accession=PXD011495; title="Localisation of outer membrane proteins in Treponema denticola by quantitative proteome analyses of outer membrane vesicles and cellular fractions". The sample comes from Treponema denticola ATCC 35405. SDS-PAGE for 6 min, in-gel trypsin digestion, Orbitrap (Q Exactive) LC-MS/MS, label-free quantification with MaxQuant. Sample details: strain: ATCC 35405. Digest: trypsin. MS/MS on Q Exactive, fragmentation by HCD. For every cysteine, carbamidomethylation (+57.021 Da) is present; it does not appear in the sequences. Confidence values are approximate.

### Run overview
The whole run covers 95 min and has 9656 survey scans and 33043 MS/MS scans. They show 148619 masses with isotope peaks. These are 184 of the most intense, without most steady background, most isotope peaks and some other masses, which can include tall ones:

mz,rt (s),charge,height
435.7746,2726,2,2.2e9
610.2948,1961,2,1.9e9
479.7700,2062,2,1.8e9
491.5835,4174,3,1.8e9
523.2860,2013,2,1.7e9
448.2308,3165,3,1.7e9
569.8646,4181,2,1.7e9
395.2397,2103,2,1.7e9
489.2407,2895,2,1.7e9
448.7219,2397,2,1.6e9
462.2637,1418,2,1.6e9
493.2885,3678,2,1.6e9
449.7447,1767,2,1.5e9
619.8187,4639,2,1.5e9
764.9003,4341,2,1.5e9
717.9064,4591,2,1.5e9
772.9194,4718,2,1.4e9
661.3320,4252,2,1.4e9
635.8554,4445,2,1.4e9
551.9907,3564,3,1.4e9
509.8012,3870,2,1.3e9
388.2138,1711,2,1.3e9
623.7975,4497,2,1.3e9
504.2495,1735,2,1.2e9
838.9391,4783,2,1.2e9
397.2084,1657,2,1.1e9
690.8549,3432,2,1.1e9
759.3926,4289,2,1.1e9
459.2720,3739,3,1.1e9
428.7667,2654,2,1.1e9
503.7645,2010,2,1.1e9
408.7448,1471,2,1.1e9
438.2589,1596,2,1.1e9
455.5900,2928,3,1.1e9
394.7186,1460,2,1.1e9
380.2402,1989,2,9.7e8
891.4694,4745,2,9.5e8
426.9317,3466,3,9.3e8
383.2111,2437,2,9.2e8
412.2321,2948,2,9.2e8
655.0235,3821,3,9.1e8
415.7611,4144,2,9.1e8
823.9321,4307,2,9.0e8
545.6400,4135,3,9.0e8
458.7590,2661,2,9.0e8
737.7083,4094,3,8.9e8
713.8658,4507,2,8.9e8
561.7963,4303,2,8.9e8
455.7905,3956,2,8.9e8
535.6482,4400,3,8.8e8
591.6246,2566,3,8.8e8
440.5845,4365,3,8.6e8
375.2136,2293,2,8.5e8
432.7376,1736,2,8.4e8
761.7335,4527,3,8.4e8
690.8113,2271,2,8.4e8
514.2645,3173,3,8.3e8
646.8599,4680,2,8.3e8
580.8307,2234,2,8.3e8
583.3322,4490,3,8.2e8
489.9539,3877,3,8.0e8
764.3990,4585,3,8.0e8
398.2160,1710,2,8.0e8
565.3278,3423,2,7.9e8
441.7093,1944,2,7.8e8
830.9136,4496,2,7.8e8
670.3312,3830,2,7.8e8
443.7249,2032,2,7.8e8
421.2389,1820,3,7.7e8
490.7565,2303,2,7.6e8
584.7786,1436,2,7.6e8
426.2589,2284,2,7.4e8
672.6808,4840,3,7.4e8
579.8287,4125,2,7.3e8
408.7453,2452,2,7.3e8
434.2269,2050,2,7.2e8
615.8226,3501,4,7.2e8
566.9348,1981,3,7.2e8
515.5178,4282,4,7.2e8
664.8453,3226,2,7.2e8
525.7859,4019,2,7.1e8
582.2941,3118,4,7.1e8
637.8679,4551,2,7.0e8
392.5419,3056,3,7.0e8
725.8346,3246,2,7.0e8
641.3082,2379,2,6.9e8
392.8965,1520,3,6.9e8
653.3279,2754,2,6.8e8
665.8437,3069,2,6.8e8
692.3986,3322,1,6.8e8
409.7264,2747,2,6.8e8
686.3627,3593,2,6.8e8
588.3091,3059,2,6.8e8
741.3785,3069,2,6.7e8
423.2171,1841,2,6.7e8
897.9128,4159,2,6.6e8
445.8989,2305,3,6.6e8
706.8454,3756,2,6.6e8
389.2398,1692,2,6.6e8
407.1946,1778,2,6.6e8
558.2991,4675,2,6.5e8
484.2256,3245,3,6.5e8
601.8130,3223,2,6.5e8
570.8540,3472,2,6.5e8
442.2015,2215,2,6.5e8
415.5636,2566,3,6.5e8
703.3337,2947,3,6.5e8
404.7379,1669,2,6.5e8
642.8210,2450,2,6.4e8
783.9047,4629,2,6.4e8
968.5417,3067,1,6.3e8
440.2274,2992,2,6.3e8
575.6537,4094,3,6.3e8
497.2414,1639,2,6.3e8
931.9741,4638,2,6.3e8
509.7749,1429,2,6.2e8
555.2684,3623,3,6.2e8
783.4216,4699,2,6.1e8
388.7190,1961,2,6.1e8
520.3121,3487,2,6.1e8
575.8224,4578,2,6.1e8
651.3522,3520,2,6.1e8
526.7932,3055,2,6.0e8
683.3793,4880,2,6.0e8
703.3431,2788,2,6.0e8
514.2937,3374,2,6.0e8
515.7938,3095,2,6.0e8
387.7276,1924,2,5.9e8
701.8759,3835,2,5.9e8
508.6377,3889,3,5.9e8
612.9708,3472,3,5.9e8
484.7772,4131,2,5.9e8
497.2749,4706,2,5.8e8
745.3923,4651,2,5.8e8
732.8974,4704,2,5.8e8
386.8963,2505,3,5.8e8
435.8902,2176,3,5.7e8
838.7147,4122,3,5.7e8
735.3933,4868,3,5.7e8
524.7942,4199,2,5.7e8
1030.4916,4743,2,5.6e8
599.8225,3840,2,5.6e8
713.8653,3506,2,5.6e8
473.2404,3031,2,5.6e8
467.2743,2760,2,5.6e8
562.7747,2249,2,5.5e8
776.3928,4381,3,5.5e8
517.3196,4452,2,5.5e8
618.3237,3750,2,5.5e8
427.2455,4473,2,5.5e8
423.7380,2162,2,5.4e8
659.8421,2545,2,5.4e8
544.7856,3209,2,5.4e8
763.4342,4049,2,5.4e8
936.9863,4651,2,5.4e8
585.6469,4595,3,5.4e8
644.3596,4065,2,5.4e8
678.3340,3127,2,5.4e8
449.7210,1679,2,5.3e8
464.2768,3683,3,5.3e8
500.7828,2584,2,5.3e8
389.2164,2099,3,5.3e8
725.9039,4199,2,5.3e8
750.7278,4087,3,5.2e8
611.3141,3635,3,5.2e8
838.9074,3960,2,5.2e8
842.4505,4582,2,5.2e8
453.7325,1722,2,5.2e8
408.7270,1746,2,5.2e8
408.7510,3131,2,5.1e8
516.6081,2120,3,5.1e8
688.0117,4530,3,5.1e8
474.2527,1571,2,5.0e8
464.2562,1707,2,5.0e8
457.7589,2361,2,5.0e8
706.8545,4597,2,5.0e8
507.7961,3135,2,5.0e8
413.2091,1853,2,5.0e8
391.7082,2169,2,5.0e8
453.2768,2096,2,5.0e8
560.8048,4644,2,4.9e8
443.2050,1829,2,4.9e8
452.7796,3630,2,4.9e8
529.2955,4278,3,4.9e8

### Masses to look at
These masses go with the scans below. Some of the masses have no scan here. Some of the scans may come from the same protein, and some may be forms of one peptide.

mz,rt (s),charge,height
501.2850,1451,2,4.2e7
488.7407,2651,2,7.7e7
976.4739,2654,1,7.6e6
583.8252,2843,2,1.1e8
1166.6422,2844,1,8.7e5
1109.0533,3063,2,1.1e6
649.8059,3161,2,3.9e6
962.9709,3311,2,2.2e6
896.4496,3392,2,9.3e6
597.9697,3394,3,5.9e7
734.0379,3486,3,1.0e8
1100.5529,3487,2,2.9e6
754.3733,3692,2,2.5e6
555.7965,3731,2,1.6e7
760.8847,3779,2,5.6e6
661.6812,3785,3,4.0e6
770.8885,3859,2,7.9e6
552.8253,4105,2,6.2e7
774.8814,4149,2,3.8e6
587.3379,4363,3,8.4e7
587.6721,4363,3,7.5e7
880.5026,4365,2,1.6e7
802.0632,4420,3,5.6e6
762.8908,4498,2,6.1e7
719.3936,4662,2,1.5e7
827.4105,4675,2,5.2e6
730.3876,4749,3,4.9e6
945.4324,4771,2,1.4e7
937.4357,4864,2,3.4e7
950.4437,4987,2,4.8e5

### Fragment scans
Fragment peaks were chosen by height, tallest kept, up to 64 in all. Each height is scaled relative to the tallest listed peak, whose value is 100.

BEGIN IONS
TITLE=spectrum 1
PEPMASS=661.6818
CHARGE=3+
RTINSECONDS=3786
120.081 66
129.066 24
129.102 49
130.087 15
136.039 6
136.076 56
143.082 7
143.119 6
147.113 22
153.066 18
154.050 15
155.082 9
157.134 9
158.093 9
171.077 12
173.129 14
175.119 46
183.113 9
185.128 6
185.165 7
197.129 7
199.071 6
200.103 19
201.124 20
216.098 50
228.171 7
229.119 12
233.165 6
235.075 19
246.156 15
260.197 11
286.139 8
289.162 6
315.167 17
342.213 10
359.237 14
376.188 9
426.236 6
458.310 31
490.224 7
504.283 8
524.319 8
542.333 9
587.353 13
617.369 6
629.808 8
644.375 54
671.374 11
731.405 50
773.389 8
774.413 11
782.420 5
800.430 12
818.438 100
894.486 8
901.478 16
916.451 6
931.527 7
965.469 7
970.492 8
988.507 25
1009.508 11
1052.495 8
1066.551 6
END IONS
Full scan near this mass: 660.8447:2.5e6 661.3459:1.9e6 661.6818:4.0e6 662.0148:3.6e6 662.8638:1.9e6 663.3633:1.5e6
Candidates:
#1 TNVKVEFLSM(+15.99)SSGEVLAR | 0.99
Source protein: ABC transporter, periplasmic substrate-binding protein (TDE_0386, Q73QQ7)
Peaks accounted for:
imm F: 120.081
internal LA-CO: 157.134
y(1)-NH3: 158.093
internal LS-CO: 173.129
y(1): 175.119
internal LS-H2O: 183.113
internal LA: 185.128
b(2)-NH3: 199.071
internal LS: 201.124
b(2): 216.098
internal VK: 228.171
internal VE: 229.119
internal SM(+15.99): 235.075
y(2): 246.156
internal GEV: 286.139
b(3): 315.167
y(3)-NH3: 342.213
y(3): 359.237
internal VEF: 376.188
b(4)-NH3: 426.236
y(4): 458.310
internal KVEF: 504.283
b(5)-H2O: 524.319
b(5): 542.333
y(5): 587.353
y(6): 644.375
b(6): 671.374
y(7): 731.405
b(7)-H2O: 800.430
b(7): 818.438
y(9)-CH4SO: 901.478
b(8): 931.527
y(9): 965.469
y(10)-CH4SO: 988.507
y(10): 1052.495

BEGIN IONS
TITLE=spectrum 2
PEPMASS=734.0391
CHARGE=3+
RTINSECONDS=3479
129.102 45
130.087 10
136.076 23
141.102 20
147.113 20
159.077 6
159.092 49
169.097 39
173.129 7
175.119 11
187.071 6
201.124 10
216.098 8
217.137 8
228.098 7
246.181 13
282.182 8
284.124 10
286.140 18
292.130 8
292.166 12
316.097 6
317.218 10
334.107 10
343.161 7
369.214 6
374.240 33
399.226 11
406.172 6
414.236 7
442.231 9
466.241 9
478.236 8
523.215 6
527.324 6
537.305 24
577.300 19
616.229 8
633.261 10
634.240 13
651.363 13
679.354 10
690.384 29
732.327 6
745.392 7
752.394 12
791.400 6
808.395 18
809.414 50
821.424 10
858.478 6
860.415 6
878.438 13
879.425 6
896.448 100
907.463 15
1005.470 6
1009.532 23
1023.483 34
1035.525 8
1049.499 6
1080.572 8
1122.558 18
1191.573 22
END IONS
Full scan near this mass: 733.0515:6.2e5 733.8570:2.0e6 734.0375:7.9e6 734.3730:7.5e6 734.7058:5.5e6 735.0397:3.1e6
Candidates:
#1 YKGEVIMSDPAISGTNYGAVK | 0.99
Source protein: ABC transporter, periplasmic substrate-binding protein (TDE_0386, Q73QQ7)
Peaks accounted for:
y(1)-H2O: 129.102
y(1)-NH3: 130.087
imm Y: 136.076
internal PA-CO: 141.102
y(1): 147.113
internal PA: 169.097
internal IS-CO: 173.129
internal GE: 187.071
internal IS: 201.124
internal TN: 216.098
y(2): 246.181
internal PAI: 282.182
internal DPA: 284.124
internal GEV: 286.140
internal YGA: 292.130
b(2): 292.166
internal MSD-H2O: 316.097
y(3): 317.218
internal MSD: 334.107
internal PAIS: 369.214
y(4): 374.240
internal GEVI: 399.226
internal NYGA: 406.172
internal KGEV: 414.236
y(5): 537.305
b(5): 577.300
b(6): 690.384
y(7): 752.394
y(8)-H2O: 791.400
y(8): 809.414
b(7): 821.424
y(9)-H2O: 878.438
y(9)-NH3: 879.425
y(9): 896.448
b(9)-H2O: 1005.470
y(10): 1009.532
b(9): 1023.483
y(11): 1080.572
b(11): 1191.573
Probable co-eluting peptide: SAWSQVENVYQR/2 at m/z 733.86, with b(2) 159.077, y(1) 175.119, y(3) 466.241, y(5) 679.354, y(6) 808.395, y(7) 907.463, y(8) 1035.525, y(9) 1122.558

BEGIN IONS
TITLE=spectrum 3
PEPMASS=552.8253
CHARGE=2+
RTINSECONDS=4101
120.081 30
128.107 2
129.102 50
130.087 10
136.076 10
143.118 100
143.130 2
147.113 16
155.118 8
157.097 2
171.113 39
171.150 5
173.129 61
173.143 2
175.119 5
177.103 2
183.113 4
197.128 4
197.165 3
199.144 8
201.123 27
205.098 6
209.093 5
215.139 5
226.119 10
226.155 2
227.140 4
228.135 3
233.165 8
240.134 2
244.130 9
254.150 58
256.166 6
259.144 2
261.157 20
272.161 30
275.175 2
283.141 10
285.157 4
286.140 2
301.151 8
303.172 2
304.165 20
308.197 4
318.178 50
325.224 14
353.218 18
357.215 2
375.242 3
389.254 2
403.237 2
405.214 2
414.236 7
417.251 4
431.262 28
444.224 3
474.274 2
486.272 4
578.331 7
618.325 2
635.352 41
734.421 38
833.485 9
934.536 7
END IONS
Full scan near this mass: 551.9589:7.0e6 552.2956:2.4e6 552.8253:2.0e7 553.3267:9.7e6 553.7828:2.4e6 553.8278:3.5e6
Candidates:
#1 GITVVGFIGNK | 0.99
Source protein: ABC transporter, periplasmic substrate-binding protein (TDE_0386, Q73QQ7)
Peaks accounted for:
imm F: 120.081
y(1)-H2O: 129.102
y(1)-NH3: 130.087
a(2): 143.118
y(1): 147.113
internal VG: 157.097
b(2): 171.113
internal VV-CO: 171.150
internal TV-CO: 173.129
internal GF-CO: 177.103
internal TV-H2O: 183.113
internal IT-H2O: 197.128
internal VV: 199.144
internal TV: 201.123
internal GF: 205.098
internal IT: 215.139
y(2)-NH3: 244.130
b(3)-H2O: 254.150
internal VVG: 256.166
y(2): 261.157
b(3): 272.161
internal IGN: 285.157
y(3)-NH3: 301.151
internal VGF: 304.165
y(3): 318.178
b(4)-H2O: 353.218
internal TVVG: 357.215
internal VVGF: 403.237
y(4)-NH3: 414.236
y(8)^2+: 417.251
y(4): 431.262
y(5): 578.331
y(6)-NH3: 618.325
y(6): 635.352
y(7): 734.421
y(8): 833.485
y(9): 934.536

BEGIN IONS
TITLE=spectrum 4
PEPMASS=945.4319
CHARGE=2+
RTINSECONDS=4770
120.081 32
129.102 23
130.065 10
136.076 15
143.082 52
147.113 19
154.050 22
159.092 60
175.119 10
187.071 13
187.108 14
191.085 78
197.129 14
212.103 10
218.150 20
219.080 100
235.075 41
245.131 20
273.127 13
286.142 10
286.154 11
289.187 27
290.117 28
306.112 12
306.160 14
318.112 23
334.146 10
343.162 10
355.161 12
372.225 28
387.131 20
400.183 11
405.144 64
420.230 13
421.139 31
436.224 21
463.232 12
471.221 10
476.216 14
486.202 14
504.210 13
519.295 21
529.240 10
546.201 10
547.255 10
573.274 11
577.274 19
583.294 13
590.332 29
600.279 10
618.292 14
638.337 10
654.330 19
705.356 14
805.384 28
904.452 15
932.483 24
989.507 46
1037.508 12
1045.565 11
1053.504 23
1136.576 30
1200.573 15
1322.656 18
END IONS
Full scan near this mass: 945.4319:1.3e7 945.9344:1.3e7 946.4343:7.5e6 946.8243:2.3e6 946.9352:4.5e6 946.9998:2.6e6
Candidates:
#1 SMADVWFGGGLDAFM(+15.99)AAK | 0.99
Source protein: ABC transporter, periplasmic substrate-binding protein (TDE_0386, Q73QQ7)
Peaks accounted for:
imm F: 120.081
y(1)-H2O: 129.102
internal AA: 143.082
y(1): 147.113
imm W: 159.092
internal AD: 187.071
a(2): 191.085
y(2): 218.150
b(2): 219.080
internal ADV: 286.142
internal VW: 286.154
y(3): 289.187
b(3): 290.117
internal MAD: 318.112
internal GGLD: 343.162
y(4)-CH4SO: 372.225
b(4)-H2O: 387.131
b(4): 405.144
y(4): 436.224
a(5): 476.216
b(5)-H2O: 486.202
b(5): 504.210
y(5)-CH4SO: 519.295
y(5): 583.294
y(6)-CH4SO: 590.332
y(6): 654.330
y(7)-CH4SO: 705.356
y(10)-CH4SO: 932.483
y(11)-CH4SO: 989.507
y(11): 1053.504
y(12)-CH4SO: 1136.576
y(12): 1200.573
y(13)-CH4SO: 1322.656

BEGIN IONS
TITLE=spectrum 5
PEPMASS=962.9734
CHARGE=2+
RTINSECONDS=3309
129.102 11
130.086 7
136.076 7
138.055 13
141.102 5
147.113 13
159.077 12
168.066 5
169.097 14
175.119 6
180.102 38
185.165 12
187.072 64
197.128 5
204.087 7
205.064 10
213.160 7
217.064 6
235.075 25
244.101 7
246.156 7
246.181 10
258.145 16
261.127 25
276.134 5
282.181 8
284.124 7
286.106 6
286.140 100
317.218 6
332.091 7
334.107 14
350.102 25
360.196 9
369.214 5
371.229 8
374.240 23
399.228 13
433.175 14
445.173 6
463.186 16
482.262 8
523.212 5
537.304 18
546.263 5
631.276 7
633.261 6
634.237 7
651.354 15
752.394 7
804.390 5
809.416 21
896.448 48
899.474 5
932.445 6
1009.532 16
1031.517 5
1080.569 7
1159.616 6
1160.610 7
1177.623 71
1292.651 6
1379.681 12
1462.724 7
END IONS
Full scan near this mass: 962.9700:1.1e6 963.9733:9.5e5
Against scan 2, this peptide measures about 275.16 Da lighter. Recurring here: that scan's y(3), y(4), y(5), y(7), y(8), y(9), y(10) and y(11). Shifted by that mass: scan 2's b(7) to 546.263 (b(5) here).
Candidates:
#1 GEVIM(+15.99)SDPAISGTNYGAVK | 0.99
Source protein: ABC transporter, periplasmic substrate-binding protein (TDE_0386, Q73QQ7)
Peaks accounted for:
y(1)-H2O: 129.102
y(1)-NH3: 130.086
imm Y: 136.076
internal PA-CO: 141.102
y(1): 147.113
a(2): 159.077
internal PA: 169.097
internal VI-CO: 185.165
b(2): 187.072
internal VI: 213.160
internal M(+15.99)S-H2O: 217.064
internal M(+15.99)S: 235.075
y(2): 246.181
a(3): 258.145
internal IM(+15.99): 261.127
internal PAI: 282.181
internal DPA: 284.124
b(3): 286.140
y(3): 317.218
internal M(+15.99)SD-H2O: 332.091
internal M(+15.99)SD: 350.102
internal VIM(+15.99): 360.196
internal PAIS: 369.214
a(4): 371.229
y(4): 374.240
b(4): 399.228
internal IM(+15.99)SD: 463.186
b(5)-CH4SO: 482.262
y(5): 537.304
b(5): 546.263
y(7): 752.394
y(8): 809.416
y(9): 896.448
y(10): 1009.532
y(11): 1080.569
y(12)-H2O: 1159.616
y(12)-H2O 13C: 1160.610
y(12): 1177.623
y(13): 1292.651
y(14): 1379.681
y(15)-CH4SO: 1462.724

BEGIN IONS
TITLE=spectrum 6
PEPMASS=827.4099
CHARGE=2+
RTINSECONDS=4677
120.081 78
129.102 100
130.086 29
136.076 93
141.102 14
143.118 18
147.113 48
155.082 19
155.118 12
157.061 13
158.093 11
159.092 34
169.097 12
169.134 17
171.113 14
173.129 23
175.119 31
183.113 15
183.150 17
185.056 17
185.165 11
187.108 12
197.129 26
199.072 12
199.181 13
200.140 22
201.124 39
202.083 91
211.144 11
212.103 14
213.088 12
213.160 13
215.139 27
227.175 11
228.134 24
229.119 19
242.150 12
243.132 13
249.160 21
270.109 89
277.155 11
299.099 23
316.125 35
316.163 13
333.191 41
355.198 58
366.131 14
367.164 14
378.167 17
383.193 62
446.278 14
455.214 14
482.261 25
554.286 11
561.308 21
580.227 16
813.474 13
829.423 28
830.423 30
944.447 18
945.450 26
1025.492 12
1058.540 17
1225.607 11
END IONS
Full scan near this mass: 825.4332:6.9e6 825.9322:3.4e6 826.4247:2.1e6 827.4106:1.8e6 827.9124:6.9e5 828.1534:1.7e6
Candidates:
#1 SNNLSLSDYVDIWK | 0.99
Source protein: FunZ protein, putative (TDE_1795, Q73LR7)
Peaks accounted for:
y(1)-H2O: 129.102
y(1)-NH3: 130.086
imm Y: 136.076
y(1): 147.113
imm W: 159.092
b(2)-NH3: 185.056
b(2): 202.083
b(3)-NH3: 299.099
b(3): 316.125
y(2)-NH3: 316.163
y(2): 333.191
internal SDY: 366.131
internal DYV: 378.167
y(3): 446.278
y(4): 561.308
y(8): 1025.492
y(10): 1225.607

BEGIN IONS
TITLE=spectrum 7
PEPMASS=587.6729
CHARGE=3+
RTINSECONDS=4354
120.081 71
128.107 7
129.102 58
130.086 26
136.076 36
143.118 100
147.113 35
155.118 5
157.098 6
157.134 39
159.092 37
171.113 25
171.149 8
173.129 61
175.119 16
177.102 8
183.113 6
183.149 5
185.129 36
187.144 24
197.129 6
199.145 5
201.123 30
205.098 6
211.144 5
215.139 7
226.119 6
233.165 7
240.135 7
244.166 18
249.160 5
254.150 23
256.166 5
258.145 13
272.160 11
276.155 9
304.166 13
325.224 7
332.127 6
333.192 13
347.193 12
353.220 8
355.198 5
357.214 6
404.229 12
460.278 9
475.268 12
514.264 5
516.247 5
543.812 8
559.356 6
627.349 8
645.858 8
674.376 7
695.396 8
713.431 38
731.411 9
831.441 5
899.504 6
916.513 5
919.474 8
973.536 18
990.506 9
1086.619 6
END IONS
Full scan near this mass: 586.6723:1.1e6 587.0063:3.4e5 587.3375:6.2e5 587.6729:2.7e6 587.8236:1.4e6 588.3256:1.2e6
Candidates:
#1 GITVVGFIGNKDVLAEK via the M+1 peak | 0.99
Source protein: ABC transporter, periplasmic substrate-binding protein (TDE_0386, Q73QQ7)
Peaks accounted for:
imm F: 120.081
y(1)-H2O: 129.102
y(1)-NH3: 130.086
a(2): 143.118
y(1): 147.113
internal VG: 157.098
internal LA-CO: 157.134
b(2): 171.113
internal VV-CO: 171.149
internal TV-CO: 173.129
internal GF-CO: 177.102
internal TV-H2O: 183.113
internal LA: 185.129
internal IT-CO: 187.144
internal IT-H2O: 197.129
internal VV: 199.145
internal TV: 201.123
internal GF: 205.098
internal IT: 215.139
a(3): 244.166
b(3)-H2O: 254.150
internal VVG: 256.166
y(2)-H2O: 258.145
b(3): 272.160
y(2): 276.155
internal VGF: 304.166
y(3): 347.193
b(4)-H2O: 353.220
internal TVVG: 357.214
y(4): 460.278
b(11)^2+: 543.812
y(12)^2+: 645.858
y(13)^2+: 695.396
y(8): 916.513
y(9): 973.536
b(11): 1086.619

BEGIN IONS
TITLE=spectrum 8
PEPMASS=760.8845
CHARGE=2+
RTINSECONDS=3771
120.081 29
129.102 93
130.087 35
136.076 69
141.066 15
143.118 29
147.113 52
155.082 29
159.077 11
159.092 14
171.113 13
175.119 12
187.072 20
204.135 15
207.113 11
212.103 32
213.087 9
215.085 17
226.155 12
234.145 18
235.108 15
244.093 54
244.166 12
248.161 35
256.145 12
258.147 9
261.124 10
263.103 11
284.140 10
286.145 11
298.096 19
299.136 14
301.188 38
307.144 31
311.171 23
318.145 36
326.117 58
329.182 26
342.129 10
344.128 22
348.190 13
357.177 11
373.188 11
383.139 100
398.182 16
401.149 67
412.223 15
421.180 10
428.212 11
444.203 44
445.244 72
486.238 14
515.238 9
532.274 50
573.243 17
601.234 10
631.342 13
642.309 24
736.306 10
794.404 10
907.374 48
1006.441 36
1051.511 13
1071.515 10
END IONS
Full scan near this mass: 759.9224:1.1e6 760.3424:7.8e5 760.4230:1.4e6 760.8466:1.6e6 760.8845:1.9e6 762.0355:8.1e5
Candidates:
#1 ADGLLE(+14.02)NYVSPNSK | 0.90
Source protein: ABC transporter, periplasmic substrate-binding protein (TDE_0386, Q73QQ7)
Peaks accounted for:
y(1)-H2O: 129.102
y(1)-NH3: 130.087
imm Y: 136.076
y(1): 147.113
a(2): 159.077
b(2): 187.072
y(2): 234.145
b(3): 244.093
internal SPN: 299.136
a(4): 329.182
y(3): 348.190
b(4): 357.177
y(4)-NH3: 428.212
y(4): 445.244
y(5): 532.274
y(6): 631.342
y(7): 794.404
y(9): 1051.511

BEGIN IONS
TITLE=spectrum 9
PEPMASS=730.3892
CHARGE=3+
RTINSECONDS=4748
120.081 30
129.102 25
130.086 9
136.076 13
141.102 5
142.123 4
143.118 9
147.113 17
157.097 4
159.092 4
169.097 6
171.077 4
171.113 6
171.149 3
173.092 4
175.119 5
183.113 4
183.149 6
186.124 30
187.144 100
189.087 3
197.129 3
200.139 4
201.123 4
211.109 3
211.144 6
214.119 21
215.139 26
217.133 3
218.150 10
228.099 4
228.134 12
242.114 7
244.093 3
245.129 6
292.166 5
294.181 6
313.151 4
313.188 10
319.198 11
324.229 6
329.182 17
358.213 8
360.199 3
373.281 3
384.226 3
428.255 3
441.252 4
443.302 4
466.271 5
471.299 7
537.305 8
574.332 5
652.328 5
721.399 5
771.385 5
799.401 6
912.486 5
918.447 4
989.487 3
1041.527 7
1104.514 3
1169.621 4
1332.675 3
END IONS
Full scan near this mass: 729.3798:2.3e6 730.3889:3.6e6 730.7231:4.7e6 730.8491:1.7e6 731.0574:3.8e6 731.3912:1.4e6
Candidates:
#1 TLNVVATSAYKELFDAFTAK | 0.99
Source protein: ABC transporter, periplasmic substrate-binding protein (TDE_0386, Q73QQ7)
Peaks accounted for:
imm F: 120.081
y(1)-H2O: 129.102
y(1)-NH3: 130.086
imm Y: 136.076
internal VA-CO: 143.118
y(1): 147.113
internal TS-H2O: 171.077
internal VA: 171.113
internal AT: 173.092
internal NV-CO: 186.124
a(2): 187.144
internal TS: 189.087
b(2)-H2O: 197.129
y(2)-H2O: 200.139
y(2)-NH3: 201.123
internal NV: 214.119
b(2): 215.139
y(2): 218.150
internal LN: 228.134
internal YK: 292.166
internal NVV: 313.188
y(3): 319.198
b(3): 329.182
internal NVVA: 384.226
b(4): 428.255
y(4): 466.271
y(5): 537.305
y(6): 652.328
y(7): 799.401
y(8): 912.486
y(9): 1041.527
y(10): 1169.621
y(11): 1332.675

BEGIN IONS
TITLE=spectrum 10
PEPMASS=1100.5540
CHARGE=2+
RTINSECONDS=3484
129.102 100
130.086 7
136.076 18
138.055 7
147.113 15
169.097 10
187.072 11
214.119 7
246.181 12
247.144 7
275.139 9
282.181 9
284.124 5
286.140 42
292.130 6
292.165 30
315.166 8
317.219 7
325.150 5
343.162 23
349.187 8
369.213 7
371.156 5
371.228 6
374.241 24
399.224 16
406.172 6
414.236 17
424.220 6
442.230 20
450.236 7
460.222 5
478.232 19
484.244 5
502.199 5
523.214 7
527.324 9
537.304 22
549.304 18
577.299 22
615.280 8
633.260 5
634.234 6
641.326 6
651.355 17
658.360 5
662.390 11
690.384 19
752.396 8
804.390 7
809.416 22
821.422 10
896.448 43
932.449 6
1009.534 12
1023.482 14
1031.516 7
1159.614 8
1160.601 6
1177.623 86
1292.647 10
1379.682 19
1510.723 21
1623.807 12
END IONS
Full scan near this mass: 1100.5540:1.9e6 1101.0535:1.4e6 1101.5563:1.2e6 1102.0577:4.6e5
The same neutral mass as scan 2, at another charge and at about the same time. Shared peaks include that scan's y(2), y(3), y(4), y(5), y(7), y(8), y(9) and y(10).
Candidates:
#1 YKGEVIMSDPAISGTNYGAVK | 0.99
Source protein: ABC transporter, periplasmic substrate-binding protein (TDE_0386, Q73QQ7)
Peaks accounted for:
y(1)-H2O: 129.102
y(1)-NH3: 130.086
imm Y: 136.076
y(1): 147.113
internal PA: 169.097
internal GE: 187.072
y(2): 246.181
b(2)-NH3: 275.139
internal PAI: 282.181
internal DPA: 284.124
internal GEV: 286.140
internal YGA: 292.130
b(2): 292.165
internal KGE: 315.166
y(3): 317.219
b(3): 349.187
internal PAIS: 369.213
internal SDPA: 371.156
y(4): 374.241
internal GEVI: 399.224
internal NYGA: 406.172
internal KGEV: 414.236
a(4): 450.236
b(4)-H2O: 460.222
b(4): 478.232
y(5): 537.304
a(5): 549.304
b(5): 577.299
a(6): 662.390
b(6): 690.384
y(7): 752.396
b(7)-NH3: 804.390
y(8): 809.416
b(7): 821.422
y(9): 896.448
y(10): 1009.534
b(9): 1023.482
y(12)-H2O: 1159.614
y(12)-NH3: 1160.601
y(12): 1177.623
y(13): 1292.647
y(14): 1379.682
y(15): 1510.723
y(16): 1623.807

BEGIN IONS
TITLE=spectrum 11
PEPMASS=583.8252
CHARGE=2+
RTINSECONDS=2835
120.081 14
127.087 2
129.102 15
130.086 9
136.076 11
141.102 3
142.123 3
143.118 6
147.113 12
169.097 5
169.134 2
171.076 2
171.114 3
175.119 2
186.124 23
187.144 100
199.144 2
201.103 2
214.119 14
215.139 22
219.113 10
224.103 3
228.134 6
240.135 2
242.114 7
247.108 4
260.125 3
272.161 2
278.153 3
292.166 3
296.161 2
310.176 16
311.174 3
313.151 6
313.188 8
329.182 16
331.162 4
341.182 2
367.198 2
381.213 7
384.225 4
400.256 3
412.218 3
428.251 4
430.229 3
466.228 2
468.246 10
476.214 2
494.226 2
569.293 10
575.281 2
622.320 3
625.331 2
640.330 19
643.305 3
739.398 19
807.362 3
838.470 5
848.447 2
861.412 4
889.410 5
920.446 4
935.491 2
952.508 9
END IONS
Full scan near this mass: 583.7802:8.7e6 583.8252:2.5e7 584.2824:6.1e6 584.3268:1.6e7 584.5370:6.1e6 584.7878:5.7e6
Against scan 9, this peptide measures about 1022.51 Da lighter. The peaks in common include scan 9's b(2), b(3), b(4) and y(1).
Candidates:
#1 TLNVVATSAYK | 0.99
Source protein: ABC transporter, periplasmic substrate-binding protein (TDE_0386, Q73QQ7)
Peaks accounted for:
y(1)-H2O: 129.102
y(1)-NH3: 130.086
imm Y: 136.076
internal VA-CO: 143.118
y(1): 147.113
internal VA: 171.114
internal NV-CO: 186.124
a(2): 187.144
internal VV: 199.144
internal NV: 214.119
b(2): 215.139
internal LN: 228.134
internal ATS-H2O: 242.114
internal ATS: 260.125
internal VAT: 272.161
y(2)-H2O: 292.166
y(2): 310.176
b(3)-H2O: 311.174
internal NVV: 313.188
b(3): 329.182
internal ATSA: 331.162
y(3): 381.213
internal NVVA: 384.225
a(4): 400.256
b(4): 428.251
y(4): 468.246
y(5): 569.293
y(6)-H2O: 622.320
y(6): 640.330
y(7): 739.398
y(8): 838.470
y(9)-NH3: 935.491
y(9): 952.508

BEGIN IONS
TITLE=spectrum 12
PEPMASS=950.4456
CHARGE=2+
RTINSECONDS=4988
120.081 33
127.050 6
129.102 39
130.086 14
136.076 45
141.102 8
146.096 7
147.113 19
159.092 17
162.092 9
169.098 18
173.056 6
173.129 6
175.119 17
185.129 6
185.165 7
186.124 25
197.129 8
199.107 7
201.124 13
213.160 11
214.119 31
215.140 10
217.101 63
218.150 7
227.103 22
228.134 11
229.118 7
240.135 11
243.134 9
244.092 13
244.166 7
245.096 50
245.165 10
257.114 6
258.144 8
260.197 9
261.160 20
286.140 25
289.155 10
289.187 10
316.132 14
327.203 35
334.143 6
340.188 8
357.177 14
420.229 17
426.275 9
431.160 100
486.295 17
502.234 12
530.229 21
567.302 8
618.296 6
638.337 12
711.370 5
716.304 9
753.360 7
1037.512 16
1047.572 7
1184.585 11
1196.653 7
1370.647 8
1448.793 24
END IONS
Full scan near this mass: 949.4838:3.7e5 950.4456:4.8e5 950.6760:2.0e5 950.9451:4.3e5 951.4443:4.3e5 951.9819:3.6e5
Compared with scan 4, this peptide measures about 10.03 Da heavier. The peaks in common include that scan's y(1), y(2) and y(3).
Candidates:
#1 (+26.02)-SMADVWFGGGLDAFMAAK | 0.90
Source protein: ABC transporter, periplasmic substrate-binding protein (TDE_0386, Q73QQ7)
Peaks accounted for:
imm F: 120.081
y(1)-H2O: 129.102
y(1)-NH3: 130.086
y(1): 147.113
imm W: 159.092
y(2)-NH3: 201.124
a(2): 217.101
y(2): 218.150
internal GGL: 228.134
internal LD: 229.118
b(2): 245.096
internal ADV: 286.140
y(3): 289.187
b(3): 316.132
internal DAF: 334.143
internal GLDA: 357.177
y(4): 420.229
b(4): 431.160
a(5): 502.234
b(5): 530.229
y(5): 567.302
y(6): 638.337
b(6): 716.304
y(7): 753.360
y(11): 1037.512
y(12): 1184.585
y(13): 1370.647

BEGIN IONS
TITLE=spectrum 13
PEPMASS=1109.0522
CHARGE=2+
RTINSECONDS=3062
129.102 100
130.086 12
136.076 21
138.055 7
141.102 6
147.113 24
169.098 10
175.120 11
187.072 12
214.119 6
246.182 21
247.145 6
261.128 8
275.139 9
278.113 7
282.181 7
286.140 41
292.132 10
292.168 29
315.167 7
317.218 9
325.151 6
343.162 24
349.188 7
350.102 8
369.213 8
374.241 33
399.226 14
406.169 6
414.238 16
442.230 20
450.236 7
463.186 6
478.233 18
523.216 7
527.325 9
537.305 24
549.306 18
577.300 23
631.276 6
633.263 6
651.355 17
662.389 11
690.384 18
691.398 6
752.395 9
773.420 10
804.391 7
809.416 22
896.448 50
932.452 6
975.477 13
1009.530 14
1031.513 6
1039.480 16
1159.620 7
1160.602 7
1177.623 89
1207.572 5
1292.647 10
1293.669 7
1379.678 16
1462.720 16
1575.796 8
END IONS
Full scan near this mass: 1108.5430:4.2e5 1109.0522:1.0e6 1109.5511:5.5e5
Candidates:
#1 YKGEVIM(+15.99)SDPAISGTNYGAVK via the M+1 peak | 0.99
Source protein: ABC transporter, periplasmic substrate-binding protein (TDE_0386, Q73QQ7)
Peaks accounted for:
y(1)-H2O: 129.102
y(1)-NH3: 130.086
imm Y: 136.076
internal PA-CO: 141.102
y(1): 147.113
internal PA: 169.098
internal GE: 187.072
y(2): 246.182
internal IM(+15.99): 261.128
b(2)-NH3: 275.139
internal NY: 278.113
internal PAI: 282.181
internal GEV: 286.140
internal YGA: 292.132
b(2): 292.168
internal KGE: 315.167
y(3): 317.218
b(3): 349.188
internal M(+15.99)SD: 350.102
internal PAIS: 369.213
y(4): 374.241
internal GEVI: 399.226
internal KGEV: 414.238
a(4): 450.236
internal IM(+15.99)SD: 463.186
b(4): 478.233
y(5): 537.305
a(5): 549.306
b(5): 577.300
a(6): 662.389
b(6): 690.384
y(7): 752.395
b(7)-CH4SO: 773.420
y(8): 809.416
y(9): 896.448
b(9)-CH4SO: 975.477
y(10): 1009.530
b(9): 1039.480
y(12)-H2O: 1159.620
y(12)-NH3: 1160.602
y(12): 1177.623
b(11): 1207.572
y(13): 1292.647
y(14): 1379.678
y(15)-CH4SO: 1462.720
y(16)-CH4SO: 1575.796

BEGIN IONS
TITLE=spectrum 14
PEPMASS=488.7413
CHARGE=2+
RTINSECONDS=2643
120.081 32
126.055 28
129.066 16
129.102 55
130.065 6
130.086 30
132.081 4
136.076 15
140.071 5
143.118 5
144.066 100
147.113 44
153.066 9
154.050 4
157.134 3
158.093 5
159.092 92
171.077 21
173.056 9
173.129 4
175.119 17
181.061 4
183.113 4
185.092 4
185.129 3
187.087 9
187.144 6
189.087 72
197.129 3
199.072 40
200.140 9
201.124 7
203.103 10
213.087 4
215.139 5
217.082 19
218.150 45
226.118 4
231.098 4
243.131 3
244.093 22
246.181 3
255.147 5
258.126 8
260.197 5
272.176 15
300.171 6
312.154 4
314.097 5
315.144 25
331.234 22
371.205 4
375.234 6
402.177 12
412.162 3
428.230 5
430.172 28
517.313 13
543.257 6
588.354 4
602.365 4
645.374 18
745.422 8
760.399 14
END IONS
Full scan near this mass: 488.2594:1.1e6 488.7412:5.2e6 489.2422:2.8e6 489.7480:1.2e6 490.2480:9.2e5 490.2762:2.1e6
Candidates:
#1 DTDGAWIAK | 0.99
Source protein: ABC transporter, periplasmic substrate-binding protein (TDE_0386, Q73QQ7)
Peaks accounted for:
internal GA: 129.066
y(1)-H2O: 129.102
y(1)-NH3: 130.086
y(1): 147.113
internal IA-CO: 157.134
imm W: 159.092
internal DG: 173.056
internal IA: 185.129
a(2): 189.087
b(2)-H2O: 199.072
y(2)-H2O: 200.140
y(2)-NH3: 201.124
b(2): 217.082
y(2): 218.150
internal DGA: 244.093
internal AW: 258.126
internal WI-CO: 272.176
internal WI: 300.171
b(3)-H2O: 314.097
internal GAW: 315.144
y(3): 331.234
internal GAWI: 428.230
internal DGAW: 430.172
y(4): 517.313
y(5): 588.354
y(6): 645.374
y(7): 760.399

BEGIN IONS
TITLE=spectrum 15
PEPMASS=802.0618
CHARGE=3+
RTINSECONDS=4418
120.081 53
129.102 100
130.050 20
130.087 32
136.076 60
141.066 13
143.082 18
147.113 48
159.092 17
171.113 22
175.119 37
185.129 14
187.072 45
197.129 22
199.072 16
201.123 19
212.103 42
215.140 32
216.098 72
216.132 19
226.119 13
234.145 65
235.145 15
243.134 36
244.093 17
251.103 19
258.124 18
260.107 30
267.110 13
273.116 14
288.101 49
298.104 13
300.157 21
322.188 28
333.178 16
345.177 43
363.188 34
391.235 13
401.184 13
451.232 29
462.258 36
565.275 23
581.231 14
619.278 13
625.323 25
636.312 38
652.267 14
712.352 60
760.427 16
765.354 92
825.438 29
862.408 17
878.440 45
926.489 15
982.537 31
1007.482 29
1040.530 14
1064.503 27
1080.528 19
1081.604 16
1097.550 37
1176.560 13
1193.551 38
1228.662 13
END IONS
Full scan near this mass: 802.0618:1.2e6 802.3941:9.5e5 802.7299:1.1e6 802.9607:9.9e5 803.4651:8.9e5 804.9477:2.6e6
Candidates:
#1 IAHENAELEGELGNTLSYVESK via the M+1 peak | 0.99
Source protein: FunZ protein, putative (TDE_1795, Q73LR7)
Peaks accounted for:
y(1)-H2O: 129.102
y(1)-NH3: 130.087
imm Y: 136.076
y(1): 147.113
internal LG: 171.113
b(2): 185.129
internal EG: 187.072
internal TL-H2O: 197.129
internal LS: 201.123
internal TL: 215.140
internal NT: 216.098
y(2)-H2O: 216.132
b(4)^2+: 226.119
y(2): 234.145
internal EL: 243.134
internal EN: 244.093
internal SY: 251.103
internal HE: 267.110
internal LEG: 300.157
b(3): 322.188
y(3)-H2O: 345.177
y(3): 363.188
b(4): 451.232
y(4): 462.258
b(5): 565.275
y(5): 625.323
b(6): 636.312
y(6): 712.352
b(7): 765.354
y(7): 825.438
b(8): 878.440
y(8): 926.489
b(9): 1007.482
y(9): 1040.530
b(10): 1064.503
y(10)-NH3: 1080.528
y(10): 1097.550
b(11): 1193.551

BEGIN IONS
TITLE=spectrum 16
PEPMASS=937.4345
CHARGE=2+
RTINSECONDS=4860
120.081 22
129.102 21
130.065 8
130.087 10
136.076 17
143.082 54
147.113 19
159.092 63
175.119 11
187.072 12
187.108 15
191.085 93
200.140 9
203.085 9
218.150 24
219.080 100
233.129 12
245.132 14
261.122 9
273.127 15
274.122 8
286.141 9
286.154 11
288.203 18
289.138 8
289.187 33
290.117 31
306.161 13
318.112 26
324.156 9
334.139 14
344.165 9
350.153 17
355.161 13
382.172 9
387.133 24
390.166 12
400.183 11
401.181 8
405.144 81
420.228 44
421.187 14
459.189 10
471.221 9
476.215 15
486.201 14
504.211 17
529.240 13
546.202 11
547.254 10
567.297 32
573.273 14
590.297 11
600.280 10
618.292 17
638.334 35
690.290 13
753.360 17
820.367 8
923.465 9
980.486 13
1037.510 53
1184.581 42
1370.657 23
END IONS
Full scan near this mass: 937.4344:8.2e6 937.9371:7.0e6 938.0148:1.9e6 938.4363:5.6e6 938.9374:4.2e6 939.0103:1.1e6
Relative to scan 4, the neutral mass is about 15.99 Da lighter. The peaks in common include that scan's b(2), b(3), b(4), b(5), y(1), y(2) and y(3). Shifted by that mass: that scan's y(4) to 420.228, y(5) to 567.297, y(6) to 638.334, y(11) to 1037.510, y(12) to 1184.581.
Candidates:
#1 SMADVWFGGGLDAFMAAK | 0.99
Source protein: ABC transporter, periplasmic substrate-binding protein (TDE_0386, Q73QQ7)
Peaks accounted for:
imm F: 120.081
y(1)-H2O: 129.102
y(1)-NH3: 130.087
internal AA: 143.082
y(1): 147.113
imm W: 159.092
internal AD: 187.072
a(2): 191.085
y(2)-H2O: 200.140
internal MA: 203.085
y(2): 218.150
b(2): 219.080
internal MAA: 274.122
internal ADV: 286.141
internal VW: 286.154
y(3): 289.187
b(3): 290.117
internal MAD: 318.112
internal DAF: 334.139
internal AFM: 350.153
b(4)-H2O: 387.133
internal DVW: 401.181
b(4): 405.144
y(4): 420.228
a(5): 476.215
b(5)-H2O: 486.201
b(5): 504.211
y(5): 567.297
y(6): 638.334
b(6): 690.290
y(7): 753.360
y(9): 923.465
y(10): 980.486
y(11): 1037.510
y(12): 1184.581
y(13): 1370.657

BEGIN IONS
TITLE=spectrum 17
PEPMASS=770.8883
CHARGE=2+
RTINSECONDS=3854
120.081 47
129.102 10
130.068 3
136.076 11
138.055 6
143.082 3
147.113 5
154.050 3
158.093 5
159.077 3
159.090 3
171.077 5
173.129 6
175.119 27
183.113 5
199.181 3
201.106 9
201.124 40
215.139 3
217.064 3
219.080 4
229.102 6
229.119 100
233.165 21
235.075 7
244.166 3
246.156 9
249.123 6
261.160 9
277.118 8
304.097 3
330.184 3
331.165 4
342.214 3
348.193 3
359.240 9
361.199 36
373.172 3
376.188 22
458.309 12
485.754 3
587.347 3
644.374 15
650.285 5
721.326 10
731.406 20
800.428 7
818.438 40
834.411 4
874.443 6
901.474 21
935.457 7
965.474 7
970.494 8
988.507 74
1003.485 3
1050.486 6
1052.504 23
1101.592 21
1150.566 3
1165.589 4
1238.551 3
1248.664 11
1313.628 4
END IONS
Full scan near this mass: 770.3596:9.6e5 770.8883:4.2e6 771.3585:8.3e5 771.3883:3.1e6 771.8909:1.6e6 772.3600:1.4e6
Compared with scan 1, this peptide measures about 442.26 Da lighter. Shared peaks include that scan's y(2), y(3), y(4), y(5), y(6), y(7), y(9) and y(10). Shifted by that mass: that scan's b(6) to 229.119 (b(2) here).
Candidates:
#1 VEFLSM(+15.99)SSGEVLAR | 0.99
Source protein: ABC transporter, periplasmic substrate-binding protein (TDE_0386, Q73QQ7)
Peaks accounted for:
imm F: 120.081
y(1)-NH3: 158.093
y(1): 175.119
a(2): 201.124
internal SM(+15.99)-H2O: 217.064
b(2): 229.119
internal FL-CO: 233.165
internal SM(+15.99): 235.075
y(2): 246.156
internal EF-CO: 249.123
internal FL: 261.160
internal EF: 277.118
y(3)-NH3: 342.214
a(3): 348.193
y(3): 359.240
internal SGEV: 373.172
b(3): 376.188
y(4): 458.309
y(5): 587.347
y(6): 644.374
y(7): 731.406
y(8)-H2O: 800.428
y(8): 818.438
y(9)-CH4SO: 901.474
y(9): 965.474
y(10)-CH4SO: 988.507
y(10): 1052.504
y(11)-CH4SO: 1101.592
y(11): 1165.589
y(12)-CH4SO: 1248.664
Probable co-eluting peptide: ISTGMDTLASSDWR/2 at m/z 770.36, with y(2) 361.199, y(5) 650.285, y(6) 721.326, y(7) 834.411, y(8) 935.457, y(9) 1050.486, y(11) 1238.551

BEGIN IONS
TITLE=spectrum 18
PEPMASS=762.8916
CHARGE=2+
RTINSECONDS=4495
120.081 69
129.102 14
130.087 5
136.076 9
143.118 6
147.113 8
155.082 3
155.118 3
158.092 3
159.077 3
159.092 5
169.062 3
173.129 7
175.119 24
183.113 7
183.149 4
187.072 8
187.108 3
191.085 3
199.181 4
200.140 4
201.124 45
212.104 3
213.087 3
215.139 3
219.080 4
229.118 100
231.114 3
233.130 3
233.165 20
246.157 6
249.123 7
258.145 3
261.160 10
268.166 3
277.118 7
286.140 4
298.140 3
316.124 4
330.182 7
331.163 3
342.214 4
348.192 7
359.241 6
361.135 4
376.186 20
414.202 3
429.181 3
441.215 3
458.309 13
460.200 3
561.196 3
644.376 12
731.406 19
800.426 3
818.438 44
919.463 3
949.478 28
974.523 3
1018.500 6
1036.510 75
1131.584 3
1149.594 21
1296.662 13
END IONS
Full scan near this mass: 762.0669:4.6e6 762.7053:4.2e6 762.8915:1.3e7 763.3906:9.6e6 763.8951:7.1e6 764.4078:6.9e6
Compared with scan 17, the neutral mass is about 15.99 Da lighter. Shared peaks include scan 17's b(3), y(1), y(2), y(3), y(4), y(6), y(7) and y(8). Shifted by that mass: that scan's y(9) to 949.478, y(10) to 1036.510, y(11) to 1149.594.
Candidates:
#1 VEFLSMSSGEVLAR | 0.99
Source protein: ABC transporter, periplasmic substrate-binding protein (TDE_0386, Q73QQ7)
Peaks accounted for:
imm F: 120.081
y(1)-NH3: 158.092
internal GE-CO: 159.077
internal GE-H2O: 169.062
y(1): 175.119
internal GE: 187.072
internal SM-CO: 191.085
a(2): 201.124
internal SM: 219.080
b(2): 229.118
internal FL-CO: 233.165
y(2): 246.157
internal EF-CO: 249.123
internal FL: 261.160
internal EF: 277.118
internal GEV: 286.140
y(3)-NH3: 342.214
a(3): 348.192
y(3): 359.241
internal SSGE: 361.135
b(3): 376.186
y(4): 458.309
y(6): 644.376
y(7): 731.406
y(8)-H2O: 800.426
y(8): 818.438
y(9): 949.478
y(10)-H2O: 1018.500
y(10): 1036.510
y(11)-H2O: 1131.584
y(11): 1149.594
y(12): 1296.662

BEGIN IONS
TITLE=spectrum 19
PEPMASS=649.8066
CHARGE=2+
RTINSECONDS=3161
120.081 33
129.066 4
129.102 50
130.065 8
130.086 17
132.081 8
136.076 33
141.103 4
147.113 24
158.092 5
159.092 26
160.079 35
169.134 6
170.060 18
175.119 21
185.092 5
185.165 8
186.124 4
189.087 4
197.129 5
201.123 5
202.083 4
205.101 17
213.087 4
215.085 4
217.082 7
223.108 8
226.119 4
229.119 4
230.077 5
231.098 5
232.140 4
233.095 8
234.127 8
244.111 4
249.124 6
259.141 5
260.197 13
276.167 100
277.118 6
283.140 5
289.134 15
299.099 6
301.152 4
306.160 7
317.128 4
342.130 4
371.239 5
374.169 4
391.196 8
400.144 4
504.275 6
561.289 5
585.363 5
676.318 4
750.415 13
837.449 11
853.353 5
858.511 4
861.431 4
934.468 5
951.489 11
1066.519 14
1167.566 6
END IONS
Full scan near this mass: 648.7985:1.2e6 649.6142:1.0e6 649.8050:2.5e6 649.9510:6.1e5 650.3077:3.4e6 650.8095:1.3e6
Candidates:
#1 MTDNSVFIDTR | 0.99
Source protein: FunZ protein, putative (TDE_1795, Q73LR7)
Peaks accounted for:
imm F: 120.081
y(1)-NH3: 158.092
y(1): 175.119
a(2): 205.101
b(2)-H2O: 215.085
b(2): 233.095
y(2)-NH3: 259.141
y(2): 276.167
internal NSV-H2O: 283.140
internal NSV: 301.152
y(3)-NH3: 374.169
y(3): 391.196
y(4): 504.275
y(6): 750.415
y(7): 837.449
y(8)-NH3: 934.468
y(8): 951.489
y(9): 1066.519
y(10): 1167.566

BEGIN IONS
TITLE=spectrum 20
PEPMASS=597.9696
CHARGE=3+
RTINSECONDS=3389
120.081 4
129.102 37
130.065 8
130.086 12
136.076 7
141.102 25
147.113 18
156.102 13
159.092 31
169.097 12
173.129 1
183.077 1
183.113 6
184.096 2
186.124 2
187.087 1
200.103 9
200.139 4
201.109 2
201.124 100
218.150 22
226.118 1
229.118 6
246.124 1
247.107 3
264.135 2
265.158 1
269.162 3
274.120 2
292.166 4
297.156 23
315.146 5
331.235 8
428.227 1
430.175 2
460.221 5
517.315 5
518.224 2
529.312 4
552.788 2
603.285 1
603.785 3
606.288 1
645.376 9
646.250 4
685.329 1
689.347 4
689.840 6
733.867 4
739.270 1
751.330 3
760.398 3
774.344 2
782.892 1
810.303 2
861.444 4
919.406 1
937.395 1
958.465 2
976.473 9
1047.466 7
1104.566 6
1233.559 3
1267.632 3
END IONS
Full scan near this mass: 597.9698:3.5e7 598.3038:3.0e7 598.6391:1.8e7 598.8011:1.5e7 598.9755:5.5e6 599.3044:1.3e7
Against scan 14, the neutral mass is about 815.42 Da heavier. Shared peaks include scan 14's y(1), y(2), y(3), y(4), y(6) and y(7).
Candidates:
#1 DIPAQYKDTDGAWIAK | 0.99
Source protein: ABC transporter, periplasmic substrate-binding protein (TDE_0386, Q73QQ7)
Peaks accounted for:
y(1)-H2O: 129.102
y(1)-NH3: 130.086
imm Y: 136.076
internal PA-CO: 141.102
y(1): 147.113
imm W: 159.092
internal PA: 169.097
internal AQ: 200.103
y(2)-H2O: 200.139
a(2): 201.124
y(2): 218.150
b(2): 229.118
internal YK: 292.166
internal PAQ: 297.156
internal GAW: 315.146
y(3): 331.235
internal GAWI: 428.227
internal DGAW: 430.175
internal PAQY: 460.221
y(4): 517.315
y(10)^2+: 552.788
y(6): 645.376
y(12)-H2O^2+: 689.347
y(12)-NH3^2+: 689.840
y(13)^2+: 733.867
y(7): 760.398
y(8): 861.444
y(9)-H2O: 958.465
y(9): 976.473
y(10): 1104.566
y(11): 1267.632

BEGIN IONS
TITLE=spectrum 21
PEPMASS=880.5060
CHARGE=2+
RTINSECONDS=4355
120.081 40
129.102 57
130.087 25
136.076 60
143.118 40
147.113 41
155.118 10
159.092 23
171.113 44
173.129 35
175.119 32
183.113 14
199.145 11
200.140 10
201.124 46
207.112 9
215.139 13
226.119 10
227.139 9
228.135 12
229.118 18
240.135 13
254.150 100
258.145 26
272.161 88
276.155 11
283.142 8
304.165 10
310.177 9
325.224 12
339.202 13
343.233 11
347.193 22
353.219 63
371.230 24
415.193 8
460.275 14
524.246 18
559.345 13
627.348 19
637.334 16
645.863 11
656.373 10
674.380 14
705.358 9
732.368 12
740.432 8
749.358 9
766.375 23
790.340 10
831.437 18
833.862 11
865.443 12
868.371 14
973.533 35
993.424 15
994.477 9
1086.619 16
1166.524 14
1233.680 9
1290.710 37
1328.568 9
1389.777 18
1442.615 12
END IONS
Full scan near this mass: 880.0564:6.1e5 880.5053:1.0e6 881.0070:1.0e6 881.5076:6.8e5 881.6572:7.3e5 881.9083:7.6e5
Relative to scan 3, this peptide measures about 655.36 Da heavier. The peaks in common include scan 3's b(2), b(3) and y(1). Shifted by that mass: that scan's y(3) to 973.533 (y(9) here), y(5) to 1233.680 (y(11) here), y(6) to 1290.710 (y(12) here), y(7) to 1389.777 (y(13) here).
Candidates:
#1 GITVVGFIGNKDVLAEK | 0.99
Source protein: ABC transporter, periplasmic substrate-binding protein (TDE_0386, Q73QQ7)
Peaks accounted for:
imm F: 120.081
y(1)-H2O: 129.102
y(1)-NH3: 130.087
a(2): 143.118
y(1): 147.113
b(2): 171.113
internal TV-CO: 173.129
internal TV-H2O: 183.113
internal VV: 199.145
internal TV: 201.124
internal IT: 215.139
b(3)-H2O: 254.150
y(2)-H2O: 258.145
b(3): 272.161
y(2): 276.155
internal VGF: 304.165
a(4): 343.233
y(3): 347.193
b(4)-H2O: 353.219
b(4): 371.230
internal GNKD: 415.193
y(4): 460.275
y(5): 559.345
y(12)^2+: 645.863
b(7)-H2O: 656.373
y(9): 973.533
y(11): 1233.680
y(12): 1290.710
y(13): 1389.777

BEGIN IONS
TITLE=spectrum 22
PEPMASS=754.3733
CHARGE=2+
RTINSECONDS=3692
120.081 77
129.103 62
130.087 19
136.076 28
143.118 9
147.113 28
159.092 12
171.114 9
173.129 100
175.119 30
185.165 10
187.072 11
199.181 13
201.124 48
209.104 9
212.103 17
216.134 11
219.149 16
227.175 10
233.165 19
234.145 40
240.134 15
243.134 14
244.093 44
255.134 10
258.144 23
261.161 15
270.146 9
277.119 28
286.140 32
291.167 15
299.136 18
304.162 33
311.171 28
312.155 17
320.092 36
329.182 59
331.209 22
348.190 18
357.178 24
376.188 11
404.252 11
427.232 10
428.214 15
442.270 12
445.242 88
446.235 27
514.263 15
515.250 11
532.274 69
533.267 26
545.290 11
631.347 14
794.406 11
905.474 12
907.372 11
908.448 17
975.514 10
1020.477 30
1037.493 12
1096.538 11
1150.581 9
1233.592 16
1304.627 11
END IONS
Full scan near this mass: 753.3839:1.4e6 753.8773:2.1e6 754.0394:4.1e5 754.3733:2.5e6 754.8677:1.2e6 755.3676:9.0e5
Candidates:
#1 ADGLLENYVSPNSK via the M+1 peak | 0.90
Source protein: ABC transporter, periplasmic substrate-binding protein (TDE_0386, Q73QQ7)
Peaks accounted for:
y(1)-H2O: 129.103
y(1)-NH3: 130.087
imm Y: 136.076
y(1): 147.113
b(2): 187.072
y(2)-H2O: 216.134
y(2): 234.145
b(3): 244.093
internal DGL: 286.140
internal SPN: 299.136
a(4): 329.182
y(3): 348.190
b(4): 357.178
y(4)-H2O: 427.232
y(4)-NH3: 428.214
y(4): 445.242
y(5)-H2O: 514.263
y(5)-NH3: 515.250
y(5): 532.274
y(6): 631.347
y(7): 794.406
y(8): 908.448
y(9): 1037.493
y(10): 1150.581

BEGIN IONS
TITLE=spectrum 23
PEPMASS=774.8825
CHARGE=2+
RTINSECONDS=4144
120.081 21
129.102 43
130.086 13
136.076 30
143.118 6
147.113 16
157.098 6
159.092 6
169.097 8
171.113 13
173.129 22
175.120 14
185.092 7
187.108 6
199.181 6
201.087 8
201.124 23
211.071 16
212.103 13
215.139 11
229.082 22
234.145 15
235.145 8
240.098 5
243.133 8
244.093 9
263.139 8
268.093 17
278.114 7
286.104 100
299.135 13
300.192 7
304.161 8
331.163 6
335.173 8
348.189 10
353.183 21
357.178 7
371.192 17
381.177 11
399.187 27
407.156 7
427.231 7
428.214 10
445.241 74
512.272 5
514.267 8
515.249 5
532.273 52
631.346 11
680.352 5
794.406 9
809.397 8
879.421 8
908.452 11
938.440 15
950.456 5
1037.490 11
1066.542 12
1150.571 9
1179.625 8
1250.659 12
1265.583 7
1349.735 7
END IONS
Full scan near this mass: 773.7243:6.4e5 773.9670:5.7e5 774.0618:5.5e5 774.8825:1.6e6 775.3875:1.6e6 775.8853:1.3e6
Compared with scan 8, the neutral mass is about 28.00 Da heavier. Recurring here: scan 8's y(1), y(2), y(3), y(4), y(5), y(6) and y(7).
Candidates:
#1 (+42.01)-ADGLLENYVSPNSK | 0.80
Source protein: ABC transporter, periplasmic substrate-binding protein (TDE_0386, Q73QQ7), if the peptide is right
Peaks accounted for:
y(1)-H2O: 129.102
y(1)-NH3: 130.086
imm Y: 136.076
internal GL-CO: 143.118
y(1): 147.113
internal SP-CO: 157.098
internal VS-H2O: 169.097
internal GL: 171.113
internal SP: 185.092
internal VS: 187.108
a(2): 201.087
b(2)-H2O: 211.071
internal PN: 212.103
internal LE-CO: 215.139
b(2): 229.082
y(2): 234.145
internal YV-CO: 235.145
internal LE: 243.133
internal EN: 244.093
internal YV: 263.139
b(3)-H2O: 268.093
internal NY: 278.114
b(3): 286.104
internal SPN: 299.135
y(3)-NH3: 331.163
y(3): 348.189
internal LEN: 357.178
a(4): 371.192
b(4)-H2O: 381.177
b(4): 399.187
internal ENY: 407.156
y(4)-H2O: 427.231
y(4)-NH3: 428.214
y(4): 445.241
b(5): 512.272
y(5)-H2O: 514.267
y(5)-NH3: 515.249
y(5): 532.273
y(6): 631.346
y(7): 794.406
y(8): 908.452
y(9): 1037.490
y(10): 1150.571

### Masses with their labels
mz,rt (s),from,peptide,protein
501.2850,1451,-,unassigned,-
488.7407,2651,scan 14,DTDGAWIAK,"ABC transporter, periplasmic substrate-binding protein (Q73QQ7)"
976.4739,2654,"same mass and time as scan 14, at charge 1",DTDGAWIAK,"ABC transporter, periplasmic substrate-binding protein (Q73QQ7)"
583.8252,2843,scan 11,TLNVVATSAYK,"ABC transporter, periplasmic substrate-binding protein (Q73QQ7)"
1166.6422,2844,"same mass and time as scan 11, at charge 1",TLNVVATSAYK,"ABC transporter, periplasmic substrate-binding protein (Q73QQ7)"
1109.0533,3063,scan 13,YKGEVIM(+15.99)SDPAISGTNYGAVK via the M+1 peak,"ABC transporter, periplasmic substrate-binding protein (Q73QQ7)"
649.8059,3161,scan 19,MTDNSVFIDTR,"FunZ protein, putative (Q73LR7)"
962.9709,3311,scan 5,GEVIM(+15.99)SDPAISGTNYGAVK,"ABC transporter, periplasmic substrate-binding protein (Q73QQ7)"
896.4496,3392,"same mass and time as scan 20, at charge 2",DIPAQYKDTDGAWIAK,"ABC transporter, periplasmic substrate-binding protein (Q73QQ7)"
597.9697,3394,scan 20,DIPAQYKDTDGAWIAK,"ABC transporter, periplasmic substrate-binding protein (Q73QQ7)"
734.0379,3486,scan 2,YKGEVIMSDPAISGTNYGAVK,"ABC transporter, periplasmic substrate-binding protein (Q73QQ7)"
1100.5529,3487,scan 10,YKGEVIMSDPAISGTNYGAVK,"ABC transporter, periplasmic substrate-binding protein (Q73QQ7)"
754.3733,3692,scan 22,ADGLLENYVSPNSK via the M+1 peak,"ABC transporter, periplasmic substrate-binding protein (Q73QQ7)"
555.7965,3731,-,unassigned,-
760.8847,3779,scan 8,ADGLLE(+14.02)NYVSPNSK,"ABC transporter, periplasmic substrate-binding protein (Q73QQ7)"
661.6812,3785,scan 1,TNVKVEFLSM(+15.99)SSGEVLAR,"ABC transporter, periplasmic substrate-binding protein (Q73QQ7)"
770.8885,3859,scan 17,VEFLSM(+15.99)SSGEVLAR,"ABC transporter, periplasmic substrate-binding protein (Q73QQ7)"
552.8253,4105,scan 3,GITVVGFIGNK,"ABC transporter, periplasmic substrate-binding protein (Q73QQ7)"
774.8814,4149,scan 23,(+42.01)-ADGLLENYVSPNSK (uncertain),"ABC transporter, periplasmic substrate-binding protein (Q73QQ7), if the peptide is right"
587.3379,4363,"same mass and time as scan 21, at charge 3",GITVVGFIGNKDVLAEK,"ABC transporter, periplasmic substrate-binding protein (Q73QQ7)"
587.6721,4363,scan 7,GITVVGFIGNKDVLAEK via the M+1 peak,"ABC transporter, periplasmic substrate-binding protein (Q73QQ7)"
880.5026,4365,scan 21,GITVVGFIGNKDVLAEK,"ABC transporter, periplasmic substrate-binding protein (Q73QQ7)"
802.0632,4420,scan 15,IAHENAELEGELGNTLSYVESK via the M+1 peak,"FunZ protein, putative (Q73LR7)"
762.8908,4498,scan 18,VEFLSMSSGEVLAR,"ABC transporter, periplasmic substrate-binding protein (Q73QQ7)"
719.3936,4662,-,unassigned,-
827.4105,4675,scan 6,SNNLSLSDYVDIWK,"FunZ protein, putative (Q73LR7)"
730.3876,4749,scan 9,TLNVVATSAYKELFDAFTAK,"ABC transporter, periplasmic substrate-binding protein (Q73QQ7)"
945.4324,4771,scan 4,SMADVWFGGGLDAFM(+15.99)AAK,"ABC transporter, periplasmic substrate-binding protein (Q73QQ7)"
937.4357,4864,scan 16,SMADVWFGGGLDAFMAAK,"ABC transporter, periplasmic substrate-binding protein (Q73QQ7)"
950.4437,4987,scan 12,(+26.02)-SMADVWFGGGLDAFMAAK,"ABC transporter, periplasmic substrate-binding protein (Q73QQ7)"

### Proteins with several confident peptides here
- Scans 1, 2, 3, 4, 5, 7, 8, 9, 10, 11, 12, 13, 14, 16, 17, 18, 20, 21 and 22: 12 peptides of ABC transporter, periplasmic substrate-binding protein (TDE_0386, Q73QQ7). These scans cover residues 35-72, 79-143 and 159-179 of its 338 residues. Scan 23 may belong here too.
- Scans 6, 15 and 19: 3 peptides of FunZ protein, putative (TDE_1795, Q73LR7). These scans cover residues 91-104, 166-187 and 283-293 of its 536 residues.